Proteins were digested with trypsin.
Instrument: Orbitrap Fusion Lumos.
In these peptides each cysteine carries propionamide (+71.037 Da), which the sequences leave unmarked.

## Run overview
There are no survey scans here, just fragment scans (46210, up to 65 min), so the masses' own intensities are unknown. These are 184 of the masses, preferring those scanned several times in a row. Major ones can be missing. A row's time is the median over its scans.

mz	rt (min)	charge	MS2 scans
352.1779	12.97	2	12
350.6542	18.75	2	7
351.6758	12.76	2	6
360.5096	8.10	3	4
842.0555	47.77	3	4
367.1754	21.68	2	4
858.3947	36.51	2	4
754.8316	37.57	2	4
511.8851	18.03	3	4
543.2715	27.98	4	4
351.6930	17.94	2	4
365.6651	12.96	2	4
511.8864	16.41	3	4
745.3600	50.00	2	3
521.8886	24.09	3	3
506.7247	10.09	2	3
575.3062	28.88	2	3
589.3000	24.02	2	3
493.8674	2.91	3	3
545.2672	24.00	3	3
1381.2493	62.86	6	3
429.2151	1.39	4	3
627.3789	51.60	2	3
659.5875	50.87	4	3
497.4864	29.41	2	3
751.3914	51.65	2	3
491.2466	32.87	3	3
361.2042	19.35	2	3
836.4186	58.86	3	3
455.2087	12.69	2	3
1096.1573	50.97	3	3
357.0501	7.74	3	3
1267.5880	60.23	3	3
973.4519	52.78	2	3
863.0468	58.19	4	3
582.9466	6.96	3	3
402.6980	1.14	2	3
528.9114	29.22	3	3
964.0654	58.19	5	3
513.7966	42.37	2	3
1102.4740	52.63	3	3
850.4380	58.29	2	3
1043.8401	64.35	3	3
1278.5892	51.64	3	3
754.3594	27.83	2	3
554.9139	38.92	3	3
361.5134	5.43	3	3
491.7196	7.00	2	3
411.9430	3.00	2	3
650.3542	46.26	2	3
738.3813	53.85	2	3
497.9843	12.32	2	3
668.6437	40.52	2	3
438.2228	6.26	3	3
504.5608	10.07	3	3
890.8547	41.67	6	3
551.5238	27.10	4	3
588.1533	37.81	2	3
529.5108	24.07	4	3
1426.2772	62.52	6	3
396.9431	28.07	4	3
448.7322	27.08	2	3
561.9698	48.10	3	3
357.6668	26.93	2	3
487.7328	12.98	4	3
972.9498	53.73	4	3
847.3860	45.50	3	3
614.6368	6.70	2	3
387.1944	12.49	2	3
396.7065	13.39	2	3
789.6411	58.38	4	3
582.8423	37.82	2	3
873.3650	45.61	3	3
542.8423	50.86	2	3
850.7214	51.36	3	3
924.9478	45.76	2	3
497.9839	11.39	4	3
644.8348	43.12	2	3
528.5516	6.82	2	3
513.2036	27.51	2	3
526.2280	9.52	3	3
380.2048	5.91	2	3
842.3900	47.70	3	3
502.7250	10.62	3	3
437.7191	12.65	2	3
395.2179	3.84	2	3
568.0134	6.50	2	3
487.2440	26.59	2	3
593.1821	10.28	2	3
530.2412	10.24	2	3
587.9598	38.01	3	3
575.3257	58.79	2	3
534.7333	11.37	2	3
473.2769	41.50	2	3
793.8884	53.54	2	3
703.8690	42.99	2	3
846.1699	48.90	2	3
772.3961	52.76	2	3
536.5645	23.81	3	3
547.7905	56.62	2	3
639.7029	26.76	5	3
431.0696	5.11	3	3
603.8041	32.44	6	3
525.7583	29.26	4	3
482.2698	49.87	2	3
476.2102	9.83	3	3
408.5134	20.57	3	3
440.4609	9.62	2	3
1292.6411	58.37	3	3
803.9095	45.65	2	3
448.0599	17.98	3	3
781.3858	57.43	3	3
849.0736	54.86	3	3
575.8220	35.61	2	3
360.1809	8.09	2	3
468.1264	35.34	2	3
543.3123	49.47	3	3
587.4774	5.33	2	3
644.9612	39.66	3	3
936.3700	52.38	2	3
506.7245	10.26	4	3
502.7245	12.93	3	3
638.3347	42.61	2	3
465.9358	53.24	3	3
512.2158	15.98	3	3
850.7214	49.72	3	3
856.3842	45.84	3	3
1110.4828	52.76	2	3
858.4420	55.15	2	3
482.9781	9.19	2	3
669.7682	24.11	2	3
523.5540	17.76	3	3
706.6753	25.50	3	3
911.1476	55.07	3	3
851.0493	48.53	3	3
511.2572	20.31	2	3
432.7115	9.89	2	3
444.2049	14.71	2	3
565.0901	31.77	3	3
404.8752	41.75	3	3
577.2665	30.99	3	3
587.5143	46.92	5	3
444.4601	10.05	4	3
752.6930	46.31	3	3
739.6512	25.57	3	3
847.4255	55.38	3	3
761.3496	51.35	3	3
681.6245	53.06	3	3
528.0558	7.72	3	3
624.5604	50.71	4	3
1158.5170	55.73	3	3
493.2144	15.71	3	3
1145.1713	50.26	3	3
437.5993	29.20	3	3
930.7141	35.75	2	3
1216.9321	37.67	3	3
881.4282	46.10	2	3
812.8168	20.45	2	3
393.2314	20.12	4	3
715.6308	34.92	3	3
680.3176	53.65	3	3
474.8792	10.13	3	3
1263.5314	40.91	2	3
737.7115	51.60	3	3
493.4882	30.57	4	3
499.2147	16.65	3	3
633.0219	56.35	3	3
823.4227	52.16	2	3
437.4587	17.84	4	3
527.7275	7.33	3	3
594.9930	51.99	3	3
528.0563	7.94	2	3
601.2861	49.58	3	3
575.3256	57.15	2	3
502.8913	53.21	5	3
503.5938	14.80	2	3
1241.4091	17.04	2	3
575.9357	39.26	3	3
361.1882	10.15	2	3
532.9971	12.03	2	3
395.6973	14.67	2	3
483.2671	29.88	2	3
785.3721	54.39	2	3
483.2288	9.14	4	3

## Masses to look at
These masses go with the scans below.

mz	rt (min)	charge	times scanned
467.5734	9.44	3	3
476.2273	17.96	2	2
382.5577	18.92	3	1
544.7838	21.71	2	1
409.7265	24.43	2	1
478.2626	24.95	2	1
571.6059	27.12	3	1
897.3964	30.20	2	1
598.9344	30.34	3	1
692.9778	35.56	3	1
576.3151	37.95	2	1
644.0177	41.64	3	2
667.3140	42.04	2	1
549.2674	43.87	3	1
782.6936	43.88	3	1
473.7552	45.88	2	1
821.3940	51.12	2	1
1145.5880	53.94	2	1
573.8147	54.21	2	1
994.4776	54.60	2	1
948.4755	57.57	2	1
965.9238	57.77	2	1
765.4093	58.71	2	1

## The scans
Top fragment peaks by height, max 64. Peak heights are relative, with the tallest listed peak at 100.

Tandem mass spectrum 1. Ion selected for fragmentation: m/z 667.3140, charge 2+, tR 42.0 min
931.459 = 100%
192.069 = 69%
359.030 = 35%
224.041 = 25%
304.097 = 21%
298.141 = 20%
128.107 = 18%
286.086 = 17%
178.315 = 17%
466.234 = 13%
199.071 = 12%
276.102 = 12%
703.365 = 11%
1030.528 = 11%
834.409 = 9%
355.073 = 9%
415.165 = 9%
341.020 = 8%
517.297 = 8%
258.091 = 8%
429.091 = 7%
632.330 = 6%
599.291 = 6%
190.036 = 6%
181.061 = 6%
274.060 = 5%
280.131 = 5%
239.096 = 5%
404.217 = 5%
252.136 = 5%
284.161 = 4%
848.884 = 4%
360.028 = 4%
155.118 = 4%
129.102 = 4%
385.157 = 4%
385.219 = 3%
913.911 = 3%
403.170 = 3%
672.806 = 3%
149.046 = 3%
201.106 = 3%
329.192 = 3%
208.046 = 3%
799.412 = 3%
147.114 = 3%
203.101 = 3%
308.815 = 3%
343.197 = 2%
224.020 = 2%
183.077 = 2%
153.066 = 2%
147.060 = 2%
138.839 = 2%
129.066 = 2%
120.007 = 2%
Peptide: ECVPMADLAGEK (very high)
Ion assignments:
931.459 = 100% = y9
192.069 = 69% = ?
359.030 = 35% = ?
224.041 = 25% = ?
304.097 = 21% = b2
298.141 = 20% = ?
128.107 = 18% = ?
286.086 = 17% = b2-H2O
178.315 = 17% = ?
466.234 = 13% = y9²⁺
199.071 = 12% = ?
276.102 = 12% = a2
703.365 = 11% = y7
1030.528 = 11% = y10
834.409 = 9% = y8
355.073 = 9% = ?
415.165 = 9% = int(PMAD)
341.020 = 8% = ?
517.297 = 8% = y5
258.091 = 8% = ?
429.091 = 7% = ?
632.330 = 6% = y6
599.291 = 6% = int(PMADLA)
190.036 = 6% = ?
181.061 = 6% = ?
274.060 = 5% = ?
280.131 = 5% = ?
239.096 = 5% = ?
404.217 = 5% = y4
252.136 = 5% = ?
284.161 = 4% = ?
848.884 = 4% = ?
360.028 = 4% = ?
155.118 = 4% = ?
129.102 = 4% = y1-H2O
385.157 = 4% = b3-H2O
385.219 = 3% = ?
913.911 = 3% = ?
403.170 = 3% = b3
672.806 = 3% = ?
149.046 = 3% = ?
201.106 = 3% = ?
329.192 = 3% = ?
208.046 = 3% = ?
799.412 = 3% = ?
147.114 = 3% = y1
203.101 = 3% = ?
308.815 = 3% = ?
343.197 = 2% = ?
224.020 = 2% = ?
183.077 = 2% = ?
153.066 = 2% = ?
147.060 = 2% = ?
138.839 = 2% = ?
129.066 = 2% = ?
120.007 = 2% = ?

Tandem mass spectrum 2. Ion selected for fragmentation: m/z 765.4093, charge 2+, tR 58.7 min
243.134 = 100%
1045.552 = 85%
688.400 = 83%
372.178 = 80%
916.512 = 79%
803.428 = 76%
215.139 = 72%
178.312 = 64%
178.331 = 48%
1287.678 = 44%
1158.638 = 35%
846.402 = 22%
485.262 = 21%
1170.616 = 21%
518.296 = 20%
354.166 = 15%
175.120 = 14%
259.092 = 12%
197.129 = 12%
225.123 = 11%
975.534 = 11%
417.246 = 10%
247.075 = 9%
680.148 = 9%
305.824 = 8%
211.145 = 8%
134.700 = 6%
Peptide: LEELEIDGLTLER (very high)
Ion assignments:
243.134 = 100% = b2
1045.552 = 85% = y9
688.400 = 83% = y6
372.178 = 80% = b3
916.512 = 79% = y8
803.428 = 76% = y7
215.139 = 72% = a2
178.312 = 64% = ?
178.331 = 48% = ?
1287.678 = 44% = y11
1158.638 = 35% = y10
846.402 = 22% = ?
485.262 = 21% = b4
1170.616 = 21% = ?
518.296 = 20% = y4
354.166 = 15% = b3-H2O
175.120 = 14% = y1
259.092 = 12% = int(EE)
197.129 = 12% = ?
225.123 = 11% = b2-H2O
975.534 = 11% = ?
417.246 = 10% = y3
247.075 = 9% = ?
680.148 = 9% = ?
305.824 = 8% = ?
211.145 = 8% = ?
134.700 = 6% = ?

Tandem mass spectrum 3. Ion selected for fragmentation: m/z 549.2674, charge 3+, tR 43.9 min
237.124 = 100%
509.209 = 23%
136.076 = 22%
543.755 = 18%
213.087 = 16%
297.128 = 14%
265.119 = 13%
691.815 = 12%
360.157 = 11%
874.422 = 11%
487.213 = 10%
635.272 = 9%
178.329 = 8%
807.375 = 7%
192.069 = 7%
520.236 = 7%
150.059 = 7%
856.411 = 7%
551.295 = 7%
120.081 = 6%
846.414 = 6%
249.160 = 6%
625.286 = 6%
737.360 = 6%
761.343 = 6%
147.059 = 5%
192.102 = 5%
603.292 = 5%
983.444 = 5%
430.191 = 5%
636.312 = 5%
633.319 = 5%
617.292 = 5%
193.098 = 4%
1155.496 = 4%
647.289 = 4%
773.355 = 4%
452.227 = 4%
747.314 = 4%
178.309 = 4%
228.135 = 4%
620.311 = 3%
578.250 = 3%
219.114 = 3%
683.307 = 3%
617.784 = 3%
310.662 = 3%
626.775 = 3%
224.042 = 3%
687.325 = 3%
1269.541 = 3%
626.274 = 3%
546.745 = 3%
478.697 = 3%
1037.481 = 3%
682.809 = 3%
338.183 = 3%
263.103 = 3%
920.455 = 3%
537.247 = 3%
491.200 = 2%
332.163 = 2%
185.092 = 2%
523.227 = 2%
Peptide: HGSGIVCLCITEDR at M+1 (moderate)
Ion assignments:
237.124 = 100% = ?
509.209 = 23% = ?
136.076 = 22% = ?
543.755 = 18% = ?
213.087 = 16% = ?
297.128 = 14% = ?
265.119 = 13% = ?
691.815 = 12% = ?
360.157 = 11% = ?
874.422 = 11% = ?
487.213 = 10% = ?
635.272 = 9% = ?
178.329 = 8% = ?
807.375 = 7% = y6
192.069 = 7% = ?
520.236 = 7% = y4
150.059 = 7% = ?
856.411 = 7% = ?
551.295 = 7% = b6
120.081 = 6% = ?
846.414 = 6% = ?
249.160 = 6% = ?
625.286 = 6% = ?
737.360 = 6% = ?
761.343 = 6% = ?
147.059 = 5% = ?
192.102 = 5% = ?
603.292 = 5% = ?
983.444 = 5% = ?
430.191 = 5% = ?
636.312 = 5% = ?
633.319 = 5% = y5
617.292 = 5% = ?
193.098 = 4% = ?
1155.496 = 4% = ?
647.289 = 4% = ?
773.355 = 4% = ?
452.227 = 4% = b5
747.314 = 4% = ?
178.309 = 4% = ?
228.135 = 4% = ?
620.311 = 3% = ?
578.250 = 3% = ?
219.114 = 3% = ?
683.307 = 3% = ?
617.784 = 3% = ?
310.662 = 3% = ?
626.775 = 3% = ?
224.042 = 3% = ?
687.325 = 3% = ?
1269.541 = 3% = ?
626.274 = 3% = ?
546.745 = 3% = ?
478.697 = 3% = ?
1037.481 = 3% = ?
682.809 = 3% = ?
338.183 = 3% = ?
263.103 = 3% = ?
920.455 = 3% = y7
537.247 = 3% = ?
491.200 = 2% = ?
332.163 = 2% = ?
185.092 = 2% = ?
523.227 = 2% = ?

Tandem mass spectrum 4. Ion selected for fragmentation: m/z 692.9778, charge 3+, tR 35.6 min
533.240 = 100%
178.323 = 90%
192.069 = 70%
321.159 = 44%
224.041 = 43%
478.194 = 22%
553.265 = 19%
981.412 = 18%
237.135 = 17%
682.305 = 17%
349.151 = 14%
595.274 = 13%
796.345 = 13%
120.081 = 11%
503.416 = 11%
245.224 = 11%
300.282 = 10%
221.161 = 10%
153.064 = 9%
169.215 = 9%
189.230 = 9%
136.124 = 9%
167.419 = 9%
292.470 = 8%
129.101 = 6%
Peptide: HVANMENANSTEFVPDCK (high)
Ion assignments:
533.240 = 100% = y4
178.323 = 90% = ?
192.069 = 70% = ?
321.159 = 44% = y2
224.041 = 43% = ?
478.194 = 22% = ?
553.265 = 19% = b5
981.412 = 18% = b9
237.135 = 17% = b2
682.305 = 17% = b6
349.151 = 14% = ?
595.274 = 13% = ?
796.345 = 13% = b7
120.081 = 11% = Imm-F
503.416 = 11% = ?
245.224 = 11% = ?
300.282 = 10% = ?
221.161 = 10% = ?
153.064 = 9% = ?
169.215 = 9% = ?
189.230 = 9% = ?
136.124 = 9% = ?
167.419 = 9% = ?
292.470 = 8% = ?
129.101 = 6% = y1-H2O

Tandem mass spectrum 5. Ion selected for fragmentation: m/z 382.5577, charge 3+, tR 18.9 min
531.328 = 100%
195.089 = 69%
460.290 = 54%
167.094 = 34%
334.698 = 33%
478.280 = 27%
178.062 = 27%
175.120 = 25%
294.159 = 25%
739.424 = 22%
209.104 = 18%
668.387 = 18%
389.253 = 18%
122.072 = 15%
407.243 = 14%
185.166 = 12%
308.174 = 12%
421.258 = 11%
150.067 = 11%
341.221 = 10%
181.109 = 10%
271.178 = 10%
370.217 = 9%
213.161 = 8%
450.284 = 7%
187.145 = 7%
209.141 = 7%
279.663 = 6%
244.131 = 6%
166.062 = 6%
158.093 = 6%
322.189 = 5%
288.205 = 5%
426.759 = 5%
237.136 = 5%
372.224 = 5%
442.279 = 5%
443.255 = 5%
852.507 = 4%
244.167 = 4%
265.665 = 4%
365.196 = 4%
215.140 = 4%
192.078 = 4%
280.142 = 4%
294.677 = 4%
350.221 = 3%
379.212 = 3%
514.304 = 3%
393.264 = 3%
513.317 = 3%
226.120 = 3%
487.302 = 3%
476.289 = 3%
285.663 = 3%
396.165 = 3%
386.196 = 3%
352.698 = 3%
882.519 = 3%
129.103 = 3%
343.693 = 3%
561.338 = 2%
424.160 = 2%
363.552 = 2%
Peptide: GHVLAHAATIR (very high)
Ion assignments:
531.328 = 100% = y5
195.089 = 69% = b2
460.290 = 54% = y4
167.094 = 34% = a2
334.698 = 33% = y6²⁺
478.280 = 27% = b5
178.062 = 27% = ?
175.120 = 25% = y1
294.159 = 25% = b3
739.424 = 22% = y7
209.104 = 18% = int(AH)
668.387 = 18% = y6
389.253 = 18% = y3
122.072 = 15% = ?
407.243 = 14% = b4
185.166 = 12% = int(VL-CO)
308.174 = 12% = b6²⁺
421.258 = 11% = int(HVLA)
150.067 = 11% = ?
341.221 = 10% = ?
181.109 = 10% = int(AH-CO)
271.178 = 10% = y2-NH3
370.217 = 9% = y7²⁺
213.161 = 8% = int(VL)
450.284 = 7% = a5
187.145 = 7% = int(TI-CO)
209.141 = 7% = int(HV-CO)
279.663 = 6% = ?
244.131 = 6% = int(AAT)
166.062 = 6% = ?
158.093 = 6% = y1-NH3
322.189 = 5% = int(LAH)
288.205 = 5% = y2
426.759 = 5% = y8²⁺
237.136 = 5% = int(HV)
372.224 = 5% = y3-NH3
442.279 = 5% = y4-H2O
443.255 = 5% = ?
852.507 = 4% = y8
244.167 = 4% = ?
265.665 = 4% = ?
365.196 = 4% = ?
215.140 = 4% = int(TI)
192.078 = 4% = ?
280.142 = 4% = int(AHA)
294.677 = 4% = ?
350.221 = 3% = int(HVL)
379.212 = 3% = b8²⁺
514.304 = 3% = y5-NH3
393.264 = 3% = ?
513.317 = 3% = y5-H2O
226.120 = 3% = int(AAT-H2O)
487.302 = 3% = ?
476.289 = 3% = y9²⁺
285.663 = 3% = ?
396.165 = 3% = ?
386.196 = 3% = ?
352.698 = 3% = ?
882.519 = 3% = ?
129.103 = 3% = ?
343.693 = 3% = b7²⁺
561.338 = 2% = ?
424.160 = 2% = ?
363.552 = 2% = y10³⁺

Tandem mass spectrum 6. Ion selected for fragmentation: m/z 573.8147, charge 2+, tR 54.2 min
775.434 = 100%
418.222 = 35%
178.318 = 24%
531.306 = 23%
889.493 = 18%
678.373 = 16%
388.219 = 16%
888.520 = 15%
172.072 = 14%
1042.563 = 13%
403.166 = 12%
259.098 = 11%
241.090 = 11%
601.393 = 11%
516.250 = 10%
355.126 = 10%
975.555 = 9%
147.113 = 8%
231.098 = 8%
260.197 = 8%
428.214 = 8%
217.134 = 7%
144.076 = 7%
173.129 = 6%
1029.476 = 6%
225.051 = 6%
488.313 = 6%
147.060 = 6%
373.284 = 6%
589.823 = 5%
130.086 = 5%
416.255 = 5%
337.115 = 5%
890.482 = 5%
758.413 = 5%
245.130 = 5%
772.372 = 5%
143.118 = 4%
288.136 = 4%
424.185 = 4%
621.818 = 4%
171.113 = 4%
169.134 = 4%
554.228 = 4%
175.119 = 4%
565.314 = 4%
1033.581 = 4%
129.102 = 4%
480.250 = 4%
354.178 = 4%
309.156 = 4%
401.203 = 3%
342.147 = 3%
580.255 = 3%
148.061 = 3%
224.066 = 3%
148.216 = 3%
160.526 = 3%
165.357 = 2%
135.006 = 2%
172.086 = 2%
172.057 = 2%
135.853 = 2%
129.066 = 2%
Peptide: NGSICLDILK (very high)
Ion assignments:
775.434 = 100% = y6
418.222 = 35% = ?
178.318 = 24% = ?
531.306 = 23% = ?
889.493 = 18% = ?
678.373 = 16% = ?
388.219 = 16% = y6²⁺
888.520 = 15% = y7
172.072 = 14% = b2
1042.563 = 13% = ?
403.166 = 12% = int(CLD)
259.098 = 11% = ?
241.090 = 11% = b3-H2O
601.393 = 11% = y5
516.250 = 10% = int(ICLD)
355.126 = 10% = ?
975.555 = 9% = y8
147.113 = 8% = y1
231.098 = 8% = ?
260.197 = 8% = y2
428.214 = 8% = ?
217.134 = 7% = ?
144.076 = 7% = a2
173.129 = 6% = ?
1029.476 = 6% = ?
225.051 = 6% = ?
488.313 = 6% = y4
147.060 = 6% = ?
373.284 = 6% = y3
589.823 = 5% = ?
130.086 = 5% = y1-NH3
416.255 = 5% = ?
337.115 = 5% = ?
890.482 = 5% = ?
758.413 = 5% = y6-NH3
245.130 = 5% = ?
772.372 = 5% = ?
143.118 = 4% = ?
288.136 = 4% = int(IC)
424.185 = 4% = ?
621.818 = 4% = ?
171.113 = 4% = ?
169.134 = 4% = ?
554.228 = 4% = ?
175.119 = 4% = ?
565.314 = 4% = ?
1033.581 = 4% = ?
129.102 = 4% = y1-H2O
480.250 = 4% = ?
354.178 = 4% = b4-H2O
309.156 = 4% = ?
401.203 = 3% = ?
342.147 = 3% = ?
580.255 = 3% = ?
148.061 = 3% = ?
224.066 = 3% = ?
148.216 = 3% = ?
160.526 = 3% = ?
165.357 = 2% = ?
135.006 = 2% = ?
172.086 = 2% = ?
172.057 = 2% = ?
135.853 = 2% = ?
129.066 = 2% = ?

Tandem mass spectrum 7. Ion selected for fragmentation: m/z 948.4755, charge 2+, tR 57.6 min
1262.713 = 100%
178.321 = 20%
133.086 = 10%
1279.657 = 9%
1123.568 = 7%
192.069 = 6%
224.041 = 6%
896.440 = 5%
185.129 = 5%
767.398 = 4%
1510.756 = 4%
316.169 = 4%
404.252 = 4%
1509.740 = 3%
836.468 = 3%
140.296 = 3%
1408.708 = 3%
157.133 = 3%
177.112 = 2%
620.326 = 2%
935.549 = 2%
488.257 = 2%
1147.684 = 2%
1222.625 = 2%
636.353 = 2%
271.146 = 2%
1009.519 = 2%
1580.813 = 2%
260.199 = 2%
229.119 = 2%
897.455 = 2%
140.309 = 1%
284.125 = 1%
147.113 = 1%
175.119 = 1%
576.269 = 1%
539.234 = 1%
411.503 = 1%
Peptide: ALMATEGVNIEFTDSGIK (very high)
Ion assignments:
1262.713 = 100% = ?
178.321 = 20% = ?
133.086 = 10% = ?
1279.657 = 9% = y12
1123.568 = 7% = y10
192.069 = 6% = ?
224.041 = 6% = ?
896.440 = 5% = y8
185.129 = 5% = b2
767.398 = 4% = y7
1510.756 = 4% = y14+i
316.169 = 4% = b3
404.252 = 4% = y4
1509.740 = 3% = y14
836.468 = 3% = ?
140.296 = 3% = ?
1408.708 = 3% = y13
157.133 = 3% = a2
177.112 = 2% = ?
620.326 = 2% = y6
935.549 = 2% = ?
488.257 = 2% = b5
1147.684 = 2% = ?
1222.625 = 2% = y11
636.353 = 2% = ?
271.146 = 2% = ?
1009.519 = 2% = y9
1580.813 = 2% = ?
260.199 = 2% = y2
229.119 = 2% = ?
897.455 = 2% = ?
140.309 = 1% = ?
284.125 = 1% = ?
147.113 = 1% = y1
175.119 = 1% = ?
576.269 = 1% = ?
539.234 = 1% = ?
411.503 = 1% = ?

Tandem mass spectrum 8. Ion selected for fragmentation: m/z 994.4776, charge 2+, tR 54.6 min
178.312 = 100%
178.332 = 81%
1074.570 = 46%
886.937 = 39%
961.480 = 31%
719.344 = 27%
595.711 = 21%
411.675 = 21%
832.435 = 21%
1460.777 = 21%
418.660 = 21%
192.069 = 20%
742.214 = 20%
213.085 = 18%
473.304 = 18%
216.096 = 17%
Peptide: SQPDTGEQALEICDALAR (high)
Ion assignments:
178.312 = 100% = ?
178.332 = 81% = ?
1074.570 = 46% = y9
886.937 = 39% = y16²⁺
961.480 = 31% = y8
719.344 = 27% = y6
595.711 = 21% = ?
411.675 = 21% = ?
832.435 = 21% = y7
1460.777 = 21% = ?
418.660 = 21% = ?
192.069 = 20% = ?
742.214 = 20% = ?
213.085 = 18% = ?
473.304 = 18% = ?
216.096 = 17% = b2

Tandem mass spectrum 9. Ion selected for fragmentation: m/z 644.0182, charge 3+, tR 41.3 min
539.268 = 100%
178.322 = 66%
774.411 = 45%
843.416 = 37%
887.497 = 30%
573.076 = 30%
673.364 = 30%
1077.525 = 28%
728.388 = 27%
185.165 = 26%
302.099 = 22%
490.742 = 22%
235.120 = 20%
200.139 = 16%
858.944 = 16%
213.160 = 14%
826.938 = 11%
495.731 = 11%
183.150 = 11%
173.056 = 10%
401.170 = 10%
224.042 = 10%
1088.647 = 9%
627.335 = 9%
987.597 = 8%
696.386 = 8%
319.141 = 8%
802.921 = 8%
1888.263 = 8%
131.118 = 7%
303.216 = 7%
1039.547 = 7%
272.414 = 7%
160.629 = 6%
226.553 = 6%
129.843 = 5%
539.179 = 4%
Peptide: IVNFGYM[Oxidation]TGSDALIKRK at M+1 (high)
Ion assignments:
539.268 = 100% = ?
178.322 = 66% = ?
774.411 = 45% = ?
843.416 = 37% = ?
887.497 = 30% = ?
573.076 = 30% = ?
673.364 = 30% = ?
1077.525 = 28% = ?
728.388 = 27% = y13²⁺
185.165 = 26% = a2
302.099 = 22% = ?
490.742 = 22% = ?
235.120 = 20% = ?
200.139 = 16% = ?
858.944 = 16% = y15²⁺
213.160 = 14% = b2
826.938 = 11% = ?
495.731 = 11% = ?
183.150 = 11% = ?
173.056 = 10% = ?
401.170 = 10% = ?
224.042 = 10% = ?
1088.647 = 9% = y10
627.335 = 9% = ?
987.597 = 8% = y9
696.386 = 8% = y13-CH4SO²⁺
319.141 = 8% = ?
802.921 = 8% = ?
1888.263 = 8% = ?
131.118 = 7% = ?
303.216 = 7% = y2
1039.547 = 7% = ?
272.414 = 7% = ?
160.629 = 6% = ?
226.553 = 6% = ?
129.843 = 5% = ?
539.179 = 4% = ?

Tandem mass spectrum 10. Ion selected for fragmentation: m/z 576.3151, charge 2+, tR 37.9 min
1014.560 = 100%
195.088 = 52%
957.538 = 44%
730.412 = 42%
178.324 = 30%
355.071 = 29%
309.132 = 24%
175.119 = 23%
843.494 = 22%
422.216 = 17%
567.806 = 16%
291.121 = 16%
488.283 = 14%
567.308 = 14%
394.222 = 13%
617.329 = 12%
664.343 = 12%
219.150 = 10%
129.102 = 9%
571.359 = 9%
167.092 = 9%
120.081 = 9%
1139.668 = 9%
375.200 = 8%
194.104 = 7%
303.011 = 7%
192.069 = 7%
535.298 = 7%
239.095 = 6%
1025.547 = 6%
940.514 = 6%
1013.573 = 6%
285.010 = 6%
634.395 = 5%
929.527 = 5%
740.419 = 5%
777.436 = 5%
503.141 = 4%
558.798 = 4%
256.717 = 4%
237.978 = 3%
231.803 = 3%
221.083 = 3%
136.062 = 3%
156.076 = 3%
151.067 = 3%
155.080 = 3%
Peptide: HGNILEIAQ[Deamidated]R (very high)
Ion assignments:
1014.560 = 100% = y9
195.088 = 52% = b2
957.538 = 44% = y8
730.412 = 42% = y6
178.324 = 30% = ?
355.071 = 29% = ?
309.132 = 24% = b3
175.119 = 23% = y1
843.494 = 22% = y7
422.216 = 17% = b4
567.806 = 16% = precursor-NH3²⁺
291.121 = 16% = b3-H2O
488.283 = 14% = y4
567.308 = 14% = precursor-H2O²⁺
394.222 = 13% = a4
617.329 = 12% = y5
664.343 = 12% = b6
219.150 = 10% = ?
129.102 = 9% = ?
571.359 = 9% = ?
167.092 = 9% = a2
120.081 = 9% = ?
1139.668 = 9% = ?
375.200 = 8% = y3
194.104 = 7% = ?
303.011 = 7% = ?
192.069 = 7% = ?
535.298 = 7% = b5
239.095 = 6% = ?
1025.547 = 6% = ?
940.514 = 6% = y8-NH3
1013.573 = 6% = ?
285.010 = 6% = ?
634.395 = 5% = ?
929.527 = 5% = ?
740.419 = 5% = ?
777.436 = 5% = b7
503.141 = 4% = ?
558.798 = 4% = ?
256.717 = 4% = ?
237.978 = 3% = ?
231.803 = 3% = ?
221.083 = 3% = ?
136.062 = 3% = ?
156.076 = 3% = ?
151.067 = 3% = ?
155.080 = 3% = ?

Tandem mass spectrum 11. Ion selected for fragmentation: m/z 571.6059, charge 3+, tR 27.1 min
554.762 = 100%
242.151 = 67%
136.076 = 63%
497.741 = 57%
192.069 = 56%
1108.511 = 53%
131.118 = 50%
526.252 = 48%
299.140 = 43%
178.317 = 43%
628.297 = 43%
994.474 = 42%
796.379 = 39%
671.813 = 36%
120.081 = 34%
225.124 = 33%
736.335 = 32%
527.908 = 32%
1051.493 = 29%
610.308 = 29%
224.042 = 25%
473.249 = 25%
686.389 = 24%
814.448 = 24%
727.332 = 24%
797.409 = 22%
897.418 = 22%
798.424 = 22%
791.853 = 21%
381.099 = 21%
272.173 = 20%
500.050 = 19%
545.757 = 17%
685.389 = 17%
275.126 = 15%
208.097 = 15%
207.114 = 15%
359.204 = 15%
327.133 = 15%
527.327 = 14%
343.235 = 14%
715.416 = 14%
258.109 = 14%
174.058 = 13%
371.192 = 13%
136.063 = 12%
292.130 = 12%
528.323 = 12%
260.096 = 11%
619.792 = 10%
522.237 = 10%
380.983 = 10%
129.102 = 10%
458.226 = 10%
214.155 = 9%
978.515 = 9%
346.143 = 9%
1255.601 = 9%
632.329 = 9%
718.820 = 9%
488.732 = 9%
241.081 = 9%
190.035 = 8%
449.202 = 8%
Peptide: LQESFGGPTGEHNSPR (very high)
Ion assignments:
554.762 = 100% = y11²⁺
242.151 = 67% = b2
136.076 = 63% = ?
497.741 = 57% = y9²⁺
192.069 = 56% = ?
1108.511 = 53% = y11
131.118 = 50% = ?
526.252 = 48% = y10²⁺
299.140 = 43% = ?
178.317 = 43% = ?
628.297 = 43% = y12²⁺
994.474 = 42% = y9
796.379 = 39% = y7
671.813 = 36% = y13²⁺
120.081 = 34% = Imm-F
225.124 = 33% = b2-NH3
736.335 = 32% = y14²⁺
527.908 = 32% = ?
1051.493 = 29% = y10
610.308 = 29% = y5
224.042 = 25% = ?
473.249 = 25% = y4
686.389 = 24% = ?
814.448 = 24% = ?
727.332 = 24% = y14-H2O²⁺
797.409 = 22% = ?
897.418 = 22% = y8
798.424 = 22% = ?
791.853 = 21% = y15-NH3²⁺
381.099 = 21% = ?
272.173 = 20% = y2
500.050 = 19% = ?
545.757 = 17% = y11-H2O²⁺
685.389 = 17% = ?
275.126 = 15% = ?
208.097 = 15% = ?
207.114 = 15% = ?
359.204 = 15% = y3
327.133 = 15% = ?
527.327 = 14% = ?
343.235 = 14% = ?
715.416 = 14% = ?
258.109 = 14% = int(QE)
174.058 = 13% = ?
371.192 = 13% = b3
136.063 = 12% = ?
292.130 = 12% = int(SFG)
528.323 = 12% = ?
260.096 = 11% = ?
619.792 = 10% = ?
522.237 = 10% = int(PTGEH)
380.983 = 10% = ?
129.102 = 10% = ?
458.226 = 10% = b4
214.155 = 9% = a2
978.515 = 9% = ?
346.143 = 9% = ?
1255.601 = 9% = ?
632.329 = 9% = ?
718.820 = 9% = ?
488.732 = 9% = y9-H2O²⁺
241.081 = 9% = ?
190.035 = 8% = ?
449.202 = 8% = ?

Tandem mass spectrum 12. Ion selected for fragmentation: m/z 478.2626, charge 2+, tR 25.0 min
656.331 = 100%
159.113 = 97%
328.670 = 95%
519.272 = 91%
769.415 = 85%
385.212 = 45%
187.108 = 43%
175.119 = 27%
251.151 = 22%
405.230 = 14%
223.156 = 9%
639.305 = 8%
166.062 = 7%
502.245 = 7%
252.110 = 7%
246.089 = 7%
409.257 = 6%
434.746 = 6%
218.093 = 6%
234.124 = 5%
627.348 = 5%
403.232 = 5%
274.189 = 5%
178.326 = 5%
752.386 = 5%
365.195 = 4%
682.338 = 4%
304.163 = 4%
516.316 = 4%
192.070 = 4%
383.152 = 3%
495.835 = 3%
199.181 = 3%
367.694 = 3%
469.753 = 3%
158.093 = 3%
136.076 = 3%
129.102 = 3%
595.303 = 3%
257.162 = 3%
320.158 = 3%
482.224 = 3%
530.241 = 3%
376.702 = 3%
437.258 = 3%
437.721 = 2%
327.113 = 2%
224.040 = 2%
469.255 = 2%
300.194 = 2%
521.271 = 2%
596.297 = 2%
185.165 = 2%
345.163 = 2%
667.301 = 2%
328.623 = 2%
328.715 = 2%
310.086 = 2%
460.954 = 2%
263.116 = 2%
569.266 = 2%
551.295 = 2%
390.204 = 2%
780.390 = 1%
Peptide: SVLHNMVR (very high)
Ion assignments:
656.331 = 100% = y5
159.113 = 97% = a2
328.670 = 95% = y5²⁺
519.272 = 91% = y4
769.415 = 85% = y6
385.212 = 45% = y6²⁺
187.108 = 43% = b2
175.119 = 27% = y1
251.151 = 22% = int(LH)
405.230 = 14% = y3
223.156 = 9% = int(LH-CO)
639.305 = 8% = y5-NH3
166.062 = 7% = ?
502.245 = 7% = y4-NH3
252.110 = 7% = int(HN)
246.089 = 7% = int(NM)
409.257 = 6% = ?
434.746 = 6% = y7²⁺
218.093 = 6% = ?
234.124 = 5% = ?
627.348 = 5% = ?
403.232 = 5% = ?
274.189 = 5% = y2
178.326 = 5% = ?
752.386 = 5% = y6-NH3
365.195 = 4% = int(LHN)
682.338 = 4% = b6
304.163 = 4% = ?
516.316 = 4% = ?
192.070 = 4% = ?
383.152 = 3% = int(HNM)
495.835 = 3% = ?
199.181 = 3% = ?
367.694 = 3% = ?
469.753 = 3% = precursor-NH3²⁺
158.093 = 3% = y1-NH3
136.076 = 3% = ?
129.102 = 3% = ?
595.303 = 3% = ?
257.162 = 3% = y2-NH3
320.158 = 3% = y5-NH3²⁺
482.224 = 3% = ?
530.241 = 3% = ?
376.702 = 3% = y6-NH3²⁺
437.258 = 3% = ?
437.721 = 2% = ?
327.113 = 2% = ?
224.040 = 2% = ?
469.255 = 2% = precursor-H2O²⁺
300.194 = 2% = b3
521.271 = 2% = ?
596.297 = 2% = ?
185.165 = 2% = ?
345.163 = 2% = int(NMV)
667.301 = 2% = ?
328.623 = 2% = ?
328.715 = 2% = ?
310.086 = 2% = ?
460.954 = 2% = ?
263.116 = 2% = ?
569.266 = 2% = ?
551.295 = 2% = b5
390.204 = 2% = ?
780.390 = 1% = ?

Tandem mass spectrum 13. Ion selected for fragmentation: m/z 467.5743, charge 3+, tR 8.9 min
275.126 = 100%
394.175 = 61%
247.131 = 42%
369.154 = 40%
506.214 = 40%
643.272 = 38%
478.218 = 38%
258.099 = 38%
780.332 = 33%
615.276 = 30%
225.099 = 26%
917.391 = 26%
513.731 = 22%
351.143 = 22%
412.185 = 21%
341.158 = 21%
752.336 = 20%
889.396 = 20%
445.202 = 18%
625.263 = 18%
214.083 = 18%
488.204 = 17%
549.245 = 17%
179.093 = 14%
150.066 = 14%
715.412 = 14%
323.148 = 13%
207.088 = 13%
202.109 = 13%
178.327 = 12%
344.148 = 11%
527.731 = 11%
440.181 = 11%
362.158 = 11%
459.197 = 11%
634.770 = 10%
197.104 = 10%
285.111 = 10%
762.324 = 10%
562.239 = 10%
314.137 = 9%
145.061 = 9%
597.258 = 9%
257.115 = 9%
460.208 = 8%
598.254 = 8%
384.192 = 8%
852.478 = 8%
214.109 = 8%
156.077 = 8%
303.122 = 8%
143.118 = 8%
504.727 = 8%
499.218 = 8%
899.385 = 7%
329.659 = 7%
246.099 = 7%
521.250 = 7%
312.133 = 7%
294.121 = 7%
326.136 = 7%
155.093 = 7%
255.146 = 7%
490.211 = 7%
Peptide: no reliable match

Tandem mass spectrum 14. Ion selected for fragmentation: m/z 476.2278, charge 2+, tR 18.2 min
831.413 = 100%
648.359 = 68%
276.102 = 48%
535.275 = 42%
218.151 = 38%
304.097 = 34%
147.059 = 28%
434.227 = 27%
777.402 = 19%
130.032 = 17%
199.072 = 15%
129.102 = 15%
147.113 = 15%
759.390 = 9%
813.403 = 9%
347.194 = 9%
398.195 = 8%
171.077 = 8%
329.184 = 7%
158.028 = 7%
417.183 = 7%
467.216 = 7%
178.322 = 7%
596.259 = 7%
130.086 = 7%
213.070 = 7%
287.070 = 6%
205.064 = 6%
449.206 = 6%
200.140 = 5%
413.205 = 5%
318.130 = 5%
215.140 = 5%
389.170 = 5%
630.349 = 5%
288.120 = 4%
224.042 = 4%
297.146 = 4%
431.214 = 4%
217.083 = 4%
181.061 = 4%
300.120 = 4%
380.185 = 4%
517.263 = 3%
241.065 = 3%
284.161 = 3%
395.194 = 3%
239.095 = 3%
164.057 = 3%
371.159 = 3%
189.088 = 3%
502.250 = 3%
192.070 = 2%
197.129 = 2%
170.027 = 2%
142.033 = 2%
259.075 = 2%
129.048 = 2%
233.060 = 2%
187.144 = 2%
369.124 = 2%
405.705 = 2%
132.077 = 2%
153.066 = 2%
Peptide: CELTSEAK (very high)
Ion assignments:
831.413 = 100% = ?
648.359 = 68% = y6
276.102 = 48% = a2
535.275 = 42% = y5
218.151 = 38% = y2
304.097 = 34% = b2
147.059 = 28% = a1
434.227 = 27% = y4
777.402 = 19% = y7
130.032 = 17% = ?
199.072 = 15% = int(SE-H2O)
129.102 = 15% = y1-H2O
147.113 = 15% = y1
759.390 = 9% = y7-H2O
813.403 = 9% = ?
347.194 = 9% = y3
398.195 = 8% = ?
171.077 = 8% = int(TS-H2O)
329.184 = 7% = y3-H2O
158.028 = 7% = ?
417.183 = 7% = b3
467.216 = 7% = ?
178.322 = 7% = ?
596.259 = 7% = ?
130.086 = 7% = y1-NH3
213.070 = 7% = ?
287.070 = 6% = ?
205.064 = 6% = ?
449.206 = 6% = ?
200.140 = 5% = y2-H2O
413.205 = 5% = ?
318.130 = 5% = int(TSE)
215.140 = 5% = int(LT)
389.170 = 5% = int(TSEA)
630.349 = 5% = y6-H2O
288.120 = 4% = int(SEA)
224.042 = 4% = ?
297.146 = 4% = ?
431.214 = 4% = int(ELTS)
217.083 = 4% = int(SE)
181.061 = 4% = ?
300.120 = 4% = int(TSE-H2O)
380.185 = 4% = ?
517.263 = 3% = y5-H2O
241.065 = 3% = ?
284.161 = 3% = ?
395.194 = 3% = ?
239.095 = 3% = ?
164.057 = 3% = ?
371.159 = 3% = ?
189.088 = 3% = int(TS)
502.250 = 3% = ?
192.070 = 2% = ?
197.129 = 2% = int(LT-H2O)
170.027 = 2% = ?
142.033 = 2% = ?
259.075 = 2% = ?
129.048 = 2% = ?
233.060 = 2% = ?
187.144 = 2% = int(LT-CO)
369.124 = 2% = ?
405.705 = 2% = ?
132.077 = 2% = ?
153.066 = 2% = ?

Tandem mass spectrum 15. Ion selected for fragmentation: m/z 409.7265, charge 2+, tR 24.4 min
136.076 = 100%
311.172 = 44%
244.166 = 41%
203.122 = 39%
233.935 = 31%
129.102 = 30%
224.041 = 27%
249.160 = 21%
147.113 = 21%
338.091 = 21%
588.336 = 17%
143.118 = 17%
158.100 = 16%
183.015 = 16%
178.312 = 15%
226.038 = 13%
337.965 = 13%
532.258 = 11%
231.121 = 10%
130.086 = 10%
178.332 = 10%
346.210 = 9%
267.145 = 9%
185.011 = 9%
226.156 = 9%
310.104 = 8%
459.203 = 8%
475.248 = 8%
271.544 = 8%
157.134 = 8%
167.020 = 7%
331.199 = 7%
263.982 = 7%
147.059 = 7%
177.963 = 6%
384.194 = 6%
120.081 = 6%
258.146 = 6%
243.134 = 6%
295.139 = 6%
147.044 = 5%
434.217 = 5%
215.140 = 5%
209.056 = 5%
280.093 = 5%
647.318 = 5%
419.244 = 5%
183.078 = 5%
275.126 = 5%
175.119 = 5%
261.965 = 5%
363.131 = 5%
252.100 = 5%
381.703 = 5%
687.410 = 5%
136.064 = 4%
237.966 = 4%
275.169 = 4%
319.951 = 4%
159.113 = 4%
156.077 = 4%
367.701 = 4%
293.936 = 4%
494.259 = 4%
Peptide: MVLEAQK (low) / MVLSGPSK (very low)
Ion assignments, taking the likeliest candidate:
136.076 = 100% = ?
311.172 = 44% = ?
244.166 = 41% = ?
203.122 = 39% = a2
233.935 = 31% = ?
129.102 = 30% = y1-H2O
224.041 = 27% = ?
249.160 = 21% = ?
147.113 = 21% = y1
338.091 = 21% = ?
588.336 = 17% = y5
143.118 = 17% = ?
158.100 = 16% = ?
183.015 = 16% = ?
178.312 = 15% = ?
226.038 = 13% = ?
337.965 = 13% = ?
532.258 = 11% = ?
231.121 = 10% = b2
130.086 = 10% = y1-NH3
178.332 = 10% = ?
346.210 = 9% = y3
267.145 = 9% = ?
185.011 = 9% = ?
226.156 = 9% = ?
310.104 = 8% = ?
459.203 = 8% = ?
475.248 = 8% = y4
271.544 = 8% = ?
157.134 = 8% = ?
167.020 = 7% = ?
331.199 = 7% = ?
263.982 = 7% = ?
147.059 = 7% = ?
177.963 = 6% = ?
384.194 = 6% = ?
120.081 = 6% = ?
258.146 = 6% = y2-NH3
243.134 = 6% = ?
295.139 = 6% = ?
147.044 = 5% = ?
434.217 = 5% = ?
215.140 = 5% = ?
209.056 = 5% = ?
280.093 = 5% = ?
647.318 = 5% = ?
419.244 = 5% = ?
183.078 = 5% = ?
275.126 = 5% = ?
175.119 = 5% = ?
261.965 = 5% = ?
363.131 = 5% = ?
252.100 = 5% = ?
381.703 = 5% = ?
687.410 = 5% = y6
136.064 = 4% = ?
237.966 = 4% = ?
275.169 = 4% = y2
319.951 = 4% = ?
159.113 = 4% = ?
156.077 = 4% = ?
367.701 = 4% = ?
293.936 = 4% = ?
494.259 = 4% = ?

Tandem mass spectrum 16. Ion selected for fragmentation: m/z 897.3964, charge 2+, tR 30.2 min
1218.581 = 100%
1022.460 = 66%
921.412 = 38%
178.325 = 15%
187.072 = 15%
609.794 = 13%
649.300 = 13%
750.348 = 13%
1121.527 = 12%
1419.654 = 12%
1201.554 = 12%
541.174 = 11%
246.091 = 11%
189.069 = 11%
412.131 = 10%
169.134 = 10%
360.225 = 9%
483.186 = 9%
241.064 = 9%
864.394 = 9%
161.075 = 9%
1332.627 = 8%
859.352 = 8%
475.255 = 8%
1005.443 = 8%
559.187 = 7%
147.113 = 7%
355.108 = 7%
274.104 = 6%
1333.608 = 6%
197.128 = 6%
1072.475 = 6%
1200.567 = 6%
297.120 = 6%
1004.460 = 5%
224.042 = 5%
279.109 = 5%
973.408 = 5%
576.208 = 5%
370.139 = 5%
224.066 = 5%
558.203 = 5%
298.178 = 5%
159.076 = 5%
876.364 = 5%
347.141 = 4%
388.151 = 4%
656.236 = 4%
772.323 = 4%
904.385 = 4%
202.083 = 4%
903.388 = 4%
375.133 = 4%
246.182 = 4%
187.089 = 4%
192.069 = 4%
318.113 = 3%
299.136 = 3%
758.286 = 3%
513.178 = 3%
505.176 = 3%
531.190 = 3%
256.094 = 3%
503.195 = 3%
Peptide: GMGESNPVTGNTCDNVK (very high)
Ion assignments:
1218.581 = 100% = y11
1022.460 = 66% = y9
921.412 = 38% = y8
178.325 = 15% = ?
187.072 = 15% = int(GE)
609.794 = 13% = y11²⁺
649.300 = 13% = y5
750.348 = 13% = y6
1121.527 = 12% = y10
1419.654 = 12% = y13
1201.554 = 12% = y11-NH3
541.174 = 11% = ?
246.091 = 11% = b3
189.069 = 11% = b2
412.131 = 10% = ?
169.134 = 10% = int(PV-CO)
360.225 = 9% = y3
483.186 = 9% = ?
241.064 = 9% = ?
864.394 = 9% = y7
161.075 = 9% = a2
1332.627 = 8% = y12
859.352 = 8% = ?
475.255 = 8% = y4
1005.443 = 8% = ?
559.187 = 7% = b6-NH3
147.113 = 7% = y1
355.108 = 7% = ?
274.104 = 6% = int(GES)
1333.608 = 6% = ?
197.128 = 6% = int(PV)
1072.475 = 6% = ?
1200.567 = 6% = y11-H2O
297.120 = 6% = ?
1004.460 = 5% = ?
224.042 = 5% = ?
279.109 = 5% = ?
973.408 = 5% = ?
576.208 = 5% = b6
370.139 = 5% = ?
224.066 = 5% = ?
558.203 = 5% = b6-H2O
298.178 = 5% = int(PVT)
159.076 = 5% = int(TG)
876.364 = 5% = ?
347.141 = 4% = a4
388.151 = 4% = ?
656.236 = 4% = b7-NH3
772.323 = 4% = ?
904.385 = 4% = y8-NH3
202.083 = 4% = int(SN)
903.388 = 4% = ?
375.133 = 4% = b4
246.182 = 4% = y2
187.089 = 4% = ?
192.069 = 4% = ?
318.113 = 3% = int(MGE)
299.136 = 3% = int(SNP)
758.286 = 3% = ?
513.178 = 3% = ?
505.176 = 3% = int(NTCD)
531.190 = 3% = ?
256.094 = 3% = int(GES-H2O)
503.195 = 3% = int(CDNV)

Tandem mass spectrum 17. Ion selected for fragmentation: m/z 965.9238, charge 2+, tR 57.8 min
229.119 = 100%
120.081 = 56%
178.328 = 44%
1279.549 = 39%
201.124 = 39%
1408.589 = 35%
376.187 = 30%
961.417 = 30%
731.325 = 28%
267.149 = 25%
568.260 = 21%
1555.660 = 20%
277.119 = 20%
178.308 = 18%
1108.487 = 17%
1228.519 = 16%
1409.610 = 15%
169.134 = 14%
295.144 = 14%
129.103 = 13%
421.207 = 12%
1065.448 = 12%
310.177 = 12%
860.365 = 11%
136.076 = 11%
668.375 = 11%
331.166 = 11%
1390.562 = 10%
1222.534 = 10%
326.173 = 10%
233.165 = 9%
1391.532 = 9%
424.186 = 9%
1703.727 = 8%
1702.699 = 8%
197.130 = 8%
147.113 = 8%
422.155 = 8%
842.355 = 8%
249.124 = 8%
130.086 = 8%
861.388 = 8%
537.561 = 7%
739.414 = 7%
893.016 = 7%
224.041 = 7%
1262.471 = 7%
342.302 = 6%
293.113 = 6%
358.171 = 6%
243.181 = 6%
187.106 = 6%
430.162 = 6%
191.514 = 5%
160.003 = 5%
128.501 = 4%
Peptide: VEFFEGNFTEYEEYK (very high)
Ion assignments:
229.119 = 100% = b2
120.081 = 56% = Imm-F
178.328 = 44% = ?
1279.549 = 39% = y10
201.124 = 39% = a2
1408.589 = 35% = y11
376.187 = 30% = b3
961.417 = 30% = y7
731.325 = 28% = y5
267.149 = 25% = int(FF-CO)
568.260 = 21% = y4
1555.660 = 20% = y12
277.119 = 20% = int(EF)
178.308 = 18% = ?
1108.487 = 17% = y8
1228.519 = 16% = ?
1409.610 = 15% = ?
169.134 = 14% = ?
295.144 = 14% = int(FF)
129.103 = 13% = y1-H2O
421.207 = 12% = y3-H2O
1065.448 = 12% = ?
310.177 = 12% = y2
860.365 = 11% = y6
136.076 = 11% = Imm-Y
668.375 = 11% = ?
331.166 = 11% = ?
1390.562 = 10% = ?
1222.534 = 10% = y9
326.173 = 10% = ?
233.165 = 9% = ?
1391.532 = 9% = ?
424.186 = 9% = int(EFF)
1703.727 = 8% = ?
1702.699 = 8% = ?
197.130 = 8% = ?
147.113 = 8% = y1
422.155 = 8% = int(EYE)
842.355 = 8% = y6-H2O
249.124 = 8% = int(FT)
130.086 = 8% = y1-NH3
861.388 = 8% = ?
537.561 = 7% = ?
739.414 = 7% = ?
893.016 = 7% = ?
224.041 = 7% = ?
1262.471 = 7% = ?
342.302 = 6% = ?
293.113 = 6% = int(EY)
358.171 = 6% = ?
243.181 = 6% = ?
187.106 = 6% = ?
430.162 = 6% = ?
191.514 = 5% = ?
160.003 = 5% = ?
128.501 = 4% = ?

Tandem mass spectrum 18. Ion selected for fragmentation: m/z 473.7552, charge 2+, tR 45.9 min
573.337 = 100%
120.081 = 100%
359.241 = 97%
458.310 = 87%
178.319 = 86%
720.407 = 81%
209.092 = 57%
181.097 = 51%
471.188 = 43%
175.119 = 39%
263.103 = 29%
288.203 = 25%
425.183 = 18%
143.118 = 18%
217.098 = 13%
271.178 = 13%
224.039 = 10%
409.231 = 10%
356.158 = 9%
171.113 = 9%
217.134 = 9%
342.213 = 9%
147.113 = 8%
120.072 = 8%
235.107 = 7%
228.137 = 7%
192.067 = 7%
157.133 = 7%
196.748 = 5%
Peptide: EPFDVALR (very high)
Ion assignments:
573.337 = 100% = y5
120.081 = 100% = Imm-F
359.241 = 97% = y3
458.310 = 87% = y4
178.319 = 86% = ?
720.407 = 81% = y6
209.092 = 57% = b2-H2O
181.097 = 51% = ?
471.188 = 43% = b4-H2O
175.119 = 39% = y1
263.103 = 29% = int(FD)
288.203 = 25% = y2
425.183 = 18% = ?
143.118 = 18% = int(VA-CO)
217.098 = 13% = ?
271.178 = 13% = y2-NH3
224.039 = 10% = ?
409.231 = 10% = y7²⁺
356.158 = 9% = b3-H2O
171.113 = 9% = int(VA)
217.134 = 9% = ?
342.213 = 9% = y3-NH3
147.113 = 8% = ?
120.072 = 8% = ?
235.107 = 7% = int(FD-CO)
228.137 = 7% = ?
192.067 = 7% = ?
157.133 = 7% = ?
196.748 = 5% = ?

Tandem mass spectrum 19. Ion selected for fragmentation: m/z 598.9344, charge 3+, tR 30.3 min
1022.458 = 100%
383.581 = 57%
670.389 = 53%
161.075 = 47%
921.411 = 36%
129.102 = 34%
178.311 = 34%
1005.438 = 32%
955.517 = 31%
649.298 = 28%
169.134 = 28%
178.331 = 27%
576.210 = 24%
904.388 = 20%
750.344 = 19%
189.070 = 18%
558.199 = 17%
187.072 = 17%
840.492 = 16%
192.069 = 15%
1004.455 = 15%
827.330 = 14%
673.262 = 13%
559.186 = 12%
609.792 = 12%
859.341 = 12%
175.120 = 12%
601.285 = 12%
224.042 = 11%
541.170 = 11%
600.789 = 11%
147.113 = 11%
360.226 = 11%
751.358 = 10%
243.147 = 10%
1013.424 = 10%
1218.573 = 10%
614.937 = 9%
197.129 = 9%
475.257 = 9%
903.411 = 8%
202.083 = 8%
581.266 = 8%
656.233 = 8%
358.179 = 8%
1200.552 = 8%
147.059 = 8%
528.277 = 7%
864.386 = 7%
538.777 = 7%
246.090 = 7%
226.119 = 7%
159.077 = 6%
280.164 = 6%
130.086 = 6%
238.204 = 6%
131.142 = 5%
Peptide: GMGESNPVTGNTCDNVK at M+1 (very high)
Ion assignments:
1022.458 = 100% = y9
383.581 = 57% = ?
670.389 = 53% = ?
161.075 = 47% = a2
921.411 = 36% = y8
129.102 = 34% = y1-H2O
178.311 = 34% = ?
1005.438 = 32% = y9-NH3
955.517 = 31% = ?
649.298 = 28% = y5
169.134 = 28% = int(PV-CO)
178.331 = 27% = ?
576.210 = 24% = b6
904.388 = 20% = y8-NH3
750.344 = 19% = y6
189.070 = 18% = b2
558.199 = 17% = b6-H2O
187.072 = 17% = int(GE)
840.492 = 16% = ?
192.069 = 15% = ?
1004.455 = 15% = y9-H2O
827.330 = 14% = ?
673.262 = 13% = b7
559.186 = 12% = b6-NH3
609.792 = 12% = y11²⁺
859.341 = 12% = ?
175.120 = 12% = ?
601.285 = 12% = y11-NH3²⁺
224.042 = 11% = ?
541.170 = 11% = ?
600.789 = 11% = y11-H2O²⁺
147.113 = 11% = y1
360.226 = 11% = y3
751.358 = 10% = ?
243.147 = 10% = ?
1013.424 = 10% = ?
1218.573 = 10% = y11
614.937 = 9% = ?
197.129 = 9% = int(PV)
475.257 = 9% = y4
903.411 = 8% = y8-H2O
202.083 = 8% = int(SN)
581.266 = 8% = ?
656.233 = 8% = b7-NH3
358.179 = 8% = ?
1200.552 = 8% = y11-H2O
147.059 = 8% = ?
528.277 = 7% = ?
864.386 = 7% = y7
538.777 = 7% = ?
246.090 = 7% = b3
226.119 = 7% = ?
159.077 = 6% = int(TG)
280.164 = 6% = ?
130.086 = 6% = y1-NH3
238.204 = 6% = ?
131.142 = 5% = ?

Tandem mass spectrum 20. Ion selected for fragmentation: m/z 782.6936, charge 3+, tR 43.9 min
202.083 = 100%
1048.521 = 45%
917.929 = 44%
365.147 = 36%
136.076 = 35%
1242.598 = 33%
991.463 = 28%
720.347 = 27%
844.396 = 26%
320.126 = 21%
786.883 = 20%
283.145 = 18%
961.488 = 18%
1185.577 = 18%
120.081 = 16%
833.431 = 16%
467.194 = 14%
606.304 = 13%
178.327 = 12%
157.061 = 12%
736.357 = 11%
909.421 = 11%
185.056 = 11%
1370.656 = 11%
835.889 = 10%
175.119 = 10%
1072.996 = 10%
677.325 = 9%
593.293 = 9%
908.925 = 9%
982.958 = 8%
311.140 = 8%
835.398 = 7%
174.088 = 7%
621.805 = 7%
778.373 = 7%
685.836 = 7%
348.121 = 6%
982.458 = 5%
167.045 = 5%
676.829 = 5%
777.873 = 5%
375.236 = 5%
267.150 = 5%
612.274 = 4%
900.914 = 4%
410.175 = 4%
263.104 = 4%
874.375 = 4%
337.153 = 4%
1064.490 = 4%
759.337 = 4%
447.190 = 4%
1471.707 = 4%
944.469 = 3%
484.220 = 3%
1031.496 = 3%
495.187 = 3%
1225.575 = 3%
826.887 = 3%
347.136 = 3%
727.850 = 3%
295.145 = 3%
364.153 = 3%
Peptide: SNYFFDTTQGHSQINGCTVR (very high)
Ion assignments:
202.083 = 100% = b2
1048.521 = 45% = y9
917.929 = 44% = y16²⁺
365.147 = 36% = b3
136.076 = 35% = Imm-Y
1242.598 = 33% = y11
991.463 = 28% = y17²⁺
720.347 = 27% = y6
844.396 = 26% = y15²⁺
320.126 = 21% = ?
786.883 = 20% = y14²⁺
283.145 = 18% = int(YF-CO)
961.488 = 18% = y8
1185.577 = 18% = y10
120.081 = 16% = Imm-F
833.431 = 16% = y7
467.194 = 14% = ?
606.304 = 13% = y5
178.327 = 12% = ?
157.061 = 12% = ?
736.357 = 11% = y13²⁺
909.421 = 11% = y16-NH3²⁺
185.056 = 11% = b2-NH3
1370.656 = 11% = y12
835.889 = 10% = y15-NH3²⁺
175.119 = 10% = y1
1072.996 = 10% = y18²⁺
677.325 = 9% = y12-NH3²⁺
593.293 = 9% = y10²⁺
908.925 = 9% = y16-H2O²⁺
982.958 = 8% = y17-NH3²⁺
311.140 = 8% = int(YF)
835.398 = 7% = y15-H2O²⁺
174.088 = 7% = a2
621.805 = 7% = y11²⁺
778.373 = 7% = y14-NH3²⁺
685.836 = 7% = y12²⁺
348.121 = 6% = b3-NH3
982.458 = 5% = y17-H2O²⁺
167.045 = 5% = ?
676.829 = 5% = y12-H2O²⁺
777.873 = 5% = y14-H2O²⁺
375.236 = 5% = y3
267.150 = 5% = ?
612.274 = 4% = ?
900.914 = 4% = ?
410.175 = 4% = int(QGHS)
263.104 = 4% = int(FD)
874.375 = 4% = ?
337.153 = 4% = a3
1064.490 = 4% = y18-NH3²⁺
759.337 = 4% = ?
447.190 = 4% = ?
1471.707 = 4% = y13
944.469 = 3% = y8-NH3
484.220 = 3% = ?
1031.496 = 3% = y9-NH3
495.187 = 3% = b4-NH3
1225.575 = 3% = y11-NH3
826.887 = 3% = ?
347.136 = 3% = b3-H2O
727.850 = 3% = y13-NH3²⁺
295.145 = 3% = y5-NH3²⁺
364.153 = 3% = int(FDT)

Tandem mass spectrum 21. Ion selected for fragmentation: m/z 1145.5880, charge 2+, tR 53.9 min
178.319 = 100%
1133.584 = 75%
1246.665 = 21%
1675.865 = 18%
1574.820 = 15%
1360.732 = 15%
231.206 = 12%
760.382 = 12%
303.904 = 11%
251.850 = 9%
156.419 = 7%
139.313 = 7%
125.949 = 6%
Peptide: LSSAQQTDVNLPYITADATGPK (high)
Ion assignments:
178.319 = 100% = ?
1133.584 = 75% = y11
1246.665 = 21% = y12
1675.865 = 18% = y16
1574.820 = 15% = y15
1360.732 = 15% = y13
231.206 = 12% = ?
760.382 = 12% = y8
303.904 = 11% = ?
251.850 = 9% = ?
156.419 = 7% = ?
139.313 = 7% = ?
125.949 = 6% = ?

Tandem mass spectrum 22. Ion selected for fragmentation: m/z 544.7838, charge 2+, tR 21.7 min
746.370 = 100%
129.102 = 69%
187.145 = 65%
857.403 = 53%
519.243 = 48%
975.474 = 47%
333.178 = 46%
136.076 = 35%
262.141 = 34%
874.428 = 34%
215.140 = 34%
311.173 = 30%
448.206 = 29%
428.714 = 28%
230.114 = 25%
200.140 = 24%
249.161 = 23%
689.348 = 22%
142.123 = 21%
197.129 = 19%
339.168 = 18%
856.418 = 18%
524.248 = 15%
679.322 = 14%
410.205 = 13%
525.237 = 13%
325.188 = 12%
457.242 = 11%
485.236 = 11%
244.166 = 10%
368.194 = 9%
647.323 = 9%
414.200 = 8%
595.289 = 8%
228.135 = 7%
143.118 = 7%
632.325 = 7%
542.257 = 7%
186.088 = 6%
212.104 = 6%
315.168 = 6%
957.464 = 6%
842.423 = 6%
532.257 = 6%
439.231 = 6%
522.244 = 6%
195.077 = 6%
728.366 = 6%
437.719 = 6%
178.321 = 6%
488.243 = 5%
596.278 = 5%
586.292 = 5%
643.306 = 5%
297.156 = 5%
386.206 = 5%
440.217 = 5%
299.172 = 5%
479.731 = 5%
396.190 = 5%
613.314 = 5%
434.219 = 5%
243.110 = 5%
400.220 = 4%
Peptide: ITQGGIADAKD (very high)
Ion assignments:
746.370 = 100% = y8
129.102 = 69% = ?
187.145 = 65% = a2
857.403 = 53% = y9-NH3
519.243 = 48% = y5
975.474 = 47% = y10
333.178 = 46% = y3
136.076 = 35% = ?
262.141 = 34% = y2
874.428 = 34% = y9
215.140 = 34% = b2
311.173 = 30% = ?
448.206 = 29% = y4
428.714 = 28% = y9-H2O²⁺
230.114 = 25% = int(TQ)
200.140 = 24% = int(AK)
249.161 = 23% = ?
689.348 = 22% = y7
142.123 = 21% = ?
197.129 = 19% = b2-H2O
339.168 = 18% = ?
856.418 = 18% = y9-H2O
524.248 = 15% = ?
679.322 = 14% = ?
410.205 = 13% = ?
525.237 = 13% = ?
325.188 = 12% = b3-H2O
457.242 = 11% = b5
485.236 = 11% = ?
244.166 = 10% = ?
368.194 = 9% = ?
647.323 = 9% = ?
414.200 = 8% = ?
595.289 = 8% = ?
228.135 = 7% = int(GGI)
143.118 = 7% = ?
632.325 = 7% = y6
542.257 = 7% = ?
186.088 = 6% = int(QG)
212.104 = 6% = int(TQ-H2O)
315.168 = 6% = y3-H2O
957.464 = 6% = y10-H2O
842.423 = 6% = ?
532.257 = 6% = ?
439.231 = 6% = b5-H2O
522.244 = 6% = ?
195.077 = 6% = ?
728.366 = 6% = y8-H2O
437.719 = 6% = y9²⁺
178.321 = 6% = ?
488.243 = 5% = y10²⁺
596.278 = 5% = ?
586.292 = 5% = ?
643.306 = 5% = ?
297.156 = 5% = ?
386.206 = 5% = int(ADAK)
440.217 = 5% = b5-NH3
299.172 = 5% = int(GGIA)
479.731 = 5% = y10-NH3²⁺
396.190 = 5% = ?
613.314 = 5% = ?
434.219 = 5% = ?
243.110 = 5% = int(QGG)
400.220 = 4% = b4

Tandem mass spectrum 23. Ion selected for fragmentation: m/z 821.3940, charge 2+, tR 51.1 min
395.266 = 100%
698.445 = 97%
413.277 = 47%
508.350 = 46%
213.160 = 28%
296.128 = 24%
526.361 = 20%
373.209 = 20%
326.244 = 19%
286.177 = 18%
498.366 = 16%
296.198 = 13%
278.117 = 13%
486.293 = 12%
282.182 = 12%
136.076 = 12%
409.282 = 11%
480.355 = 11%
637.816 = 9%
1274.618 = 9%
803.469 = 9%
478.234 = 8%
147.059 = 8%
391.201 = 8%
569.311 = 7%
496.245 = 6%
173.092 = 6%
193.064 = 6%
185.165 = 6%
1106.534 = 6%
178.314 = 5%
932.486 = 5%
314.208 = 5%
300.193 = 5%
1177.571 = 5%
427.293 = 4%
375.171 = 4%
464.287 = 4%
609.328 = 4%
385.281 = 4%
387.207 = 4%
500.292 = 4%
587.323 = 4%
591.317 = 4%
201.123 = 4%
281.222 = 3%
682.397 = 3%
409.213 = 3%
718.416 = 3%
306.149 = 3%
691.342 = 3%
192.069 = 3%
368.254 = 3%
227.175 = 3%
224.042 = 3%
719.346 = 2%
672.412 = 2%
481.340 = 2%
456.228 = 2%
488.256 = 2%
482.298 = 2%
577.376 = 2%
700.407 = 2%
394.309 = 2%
Peptide: GFYPACGALCAGIEK (high)
Ion assignments:
395.266 = 100% = ?
698.445 = 97% = ?
413.277 = 47% = ?
508.350 = 46% = ?
213.160 = 28% = ?
296.128 = 24% = ?
526.361 = 20% = ?
373.209 = 20% = ?
326.244 = 19% = ?
286.177 = 18% = ?
498.366 = 16% = ?
296.198 = 13% = ?
278.117 = 13% = ?
486.293 = 12% = ?
282.182 = 12% = ?
136.076 = 12% = Imm-Y
409.282 = 11% = ?
480.355 = 11% = ?
637.816 = 9% = y12²⁺
1274.618 = 9% = y12
803.469 = 9% = ?
478.234 = 8% = ?
147.059 = 8% = ?
391.201 = 8% = ?
569.311 = 7% = ?
496.245 = 6% = ?
173.092 = 6% = ?
193.064 = 6% = ?
185.165 = 6% = ?
1106.534 = 6% = y10
178.314 = 5% = ?
932.486 = 5% = y9
314.208 = 5% = ?
300.193 = 5% = ?
1177.571 = 5% = y11
427.293 = 4% = ?
375.171 = 4% = ?
464.287 = 4% = ?
609.328 = 4% = ?
385.281 = 4% = ?
387.207 = 4% = ?
500.292 = 4% = ?
587.323 = 4% = ?
591.317 = 4% = ?
201.123 = 4% = ?
281.222 = 3% = ?
682.397 = 3% = ?
409.213 = 3% = ?
718.416 = 3% = ?
306.149 = 3% = ?
691.342 = 3% = y6
192.069 = 3% = ?
368.254 = 3% = ?
227.175 = 3% = ?
224.042 = 3% = ?
719.346 = 2% = y13²⁺
672.412 = 2% = ?
481.340 = 2% = ?
456.228 = 2% = ?
488.256 = 2% = ?
482.298 = 2% = ?
577.376 = 2% = ?
700.407 = 2% = ?
394.309 = 2% = ?

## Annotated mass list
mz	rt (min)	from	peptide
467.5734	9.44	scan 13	unlabelled
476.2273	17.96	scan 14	CELTSEAK
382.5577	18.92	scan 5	GHVLAHAATIR
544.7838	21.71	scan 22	ITQGGIADAKD
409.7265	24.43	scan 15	MVLEAQK (uncertain)
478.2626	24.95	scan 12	SVLHNMVR
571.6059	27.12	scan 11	LQESFGGPTGEHNSPR
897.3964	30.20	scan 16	GMGESNPVTGNTCDNVK
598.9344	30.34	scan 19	GMGESNPVTGNTCDNVK at M+1
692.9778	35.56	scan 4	HVANMENANSTEFVPDCK
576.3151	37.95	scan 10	HGNILEIAQ[Deamidated]R
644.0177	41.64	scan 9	IVNFGYM[Oxidation]TGSDALIKRK at M+1
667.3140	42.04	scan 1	ECVPMADLAGEK
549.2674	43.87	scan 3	HGSGIVCLCITEDR at M+1 (uncertain)
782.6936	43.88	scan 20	SNYFFDTTQGHSQINGCTVR
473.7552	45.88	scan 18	EPFDVALR
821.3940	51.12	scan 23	GFYPACGALCAGIEK
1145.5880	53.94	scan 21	LSSAQQTDVNLPYITADATGPK
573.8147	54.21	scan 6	NGSICLDILK
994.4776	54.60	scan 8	SQPDTGEQALEICDALAR
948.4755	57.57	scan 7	ALMATEGVNIEFTDSGIK
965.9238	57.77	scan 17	VEFFEGNFTEYEEYK
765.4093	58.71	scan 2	LEELEIDGLTLER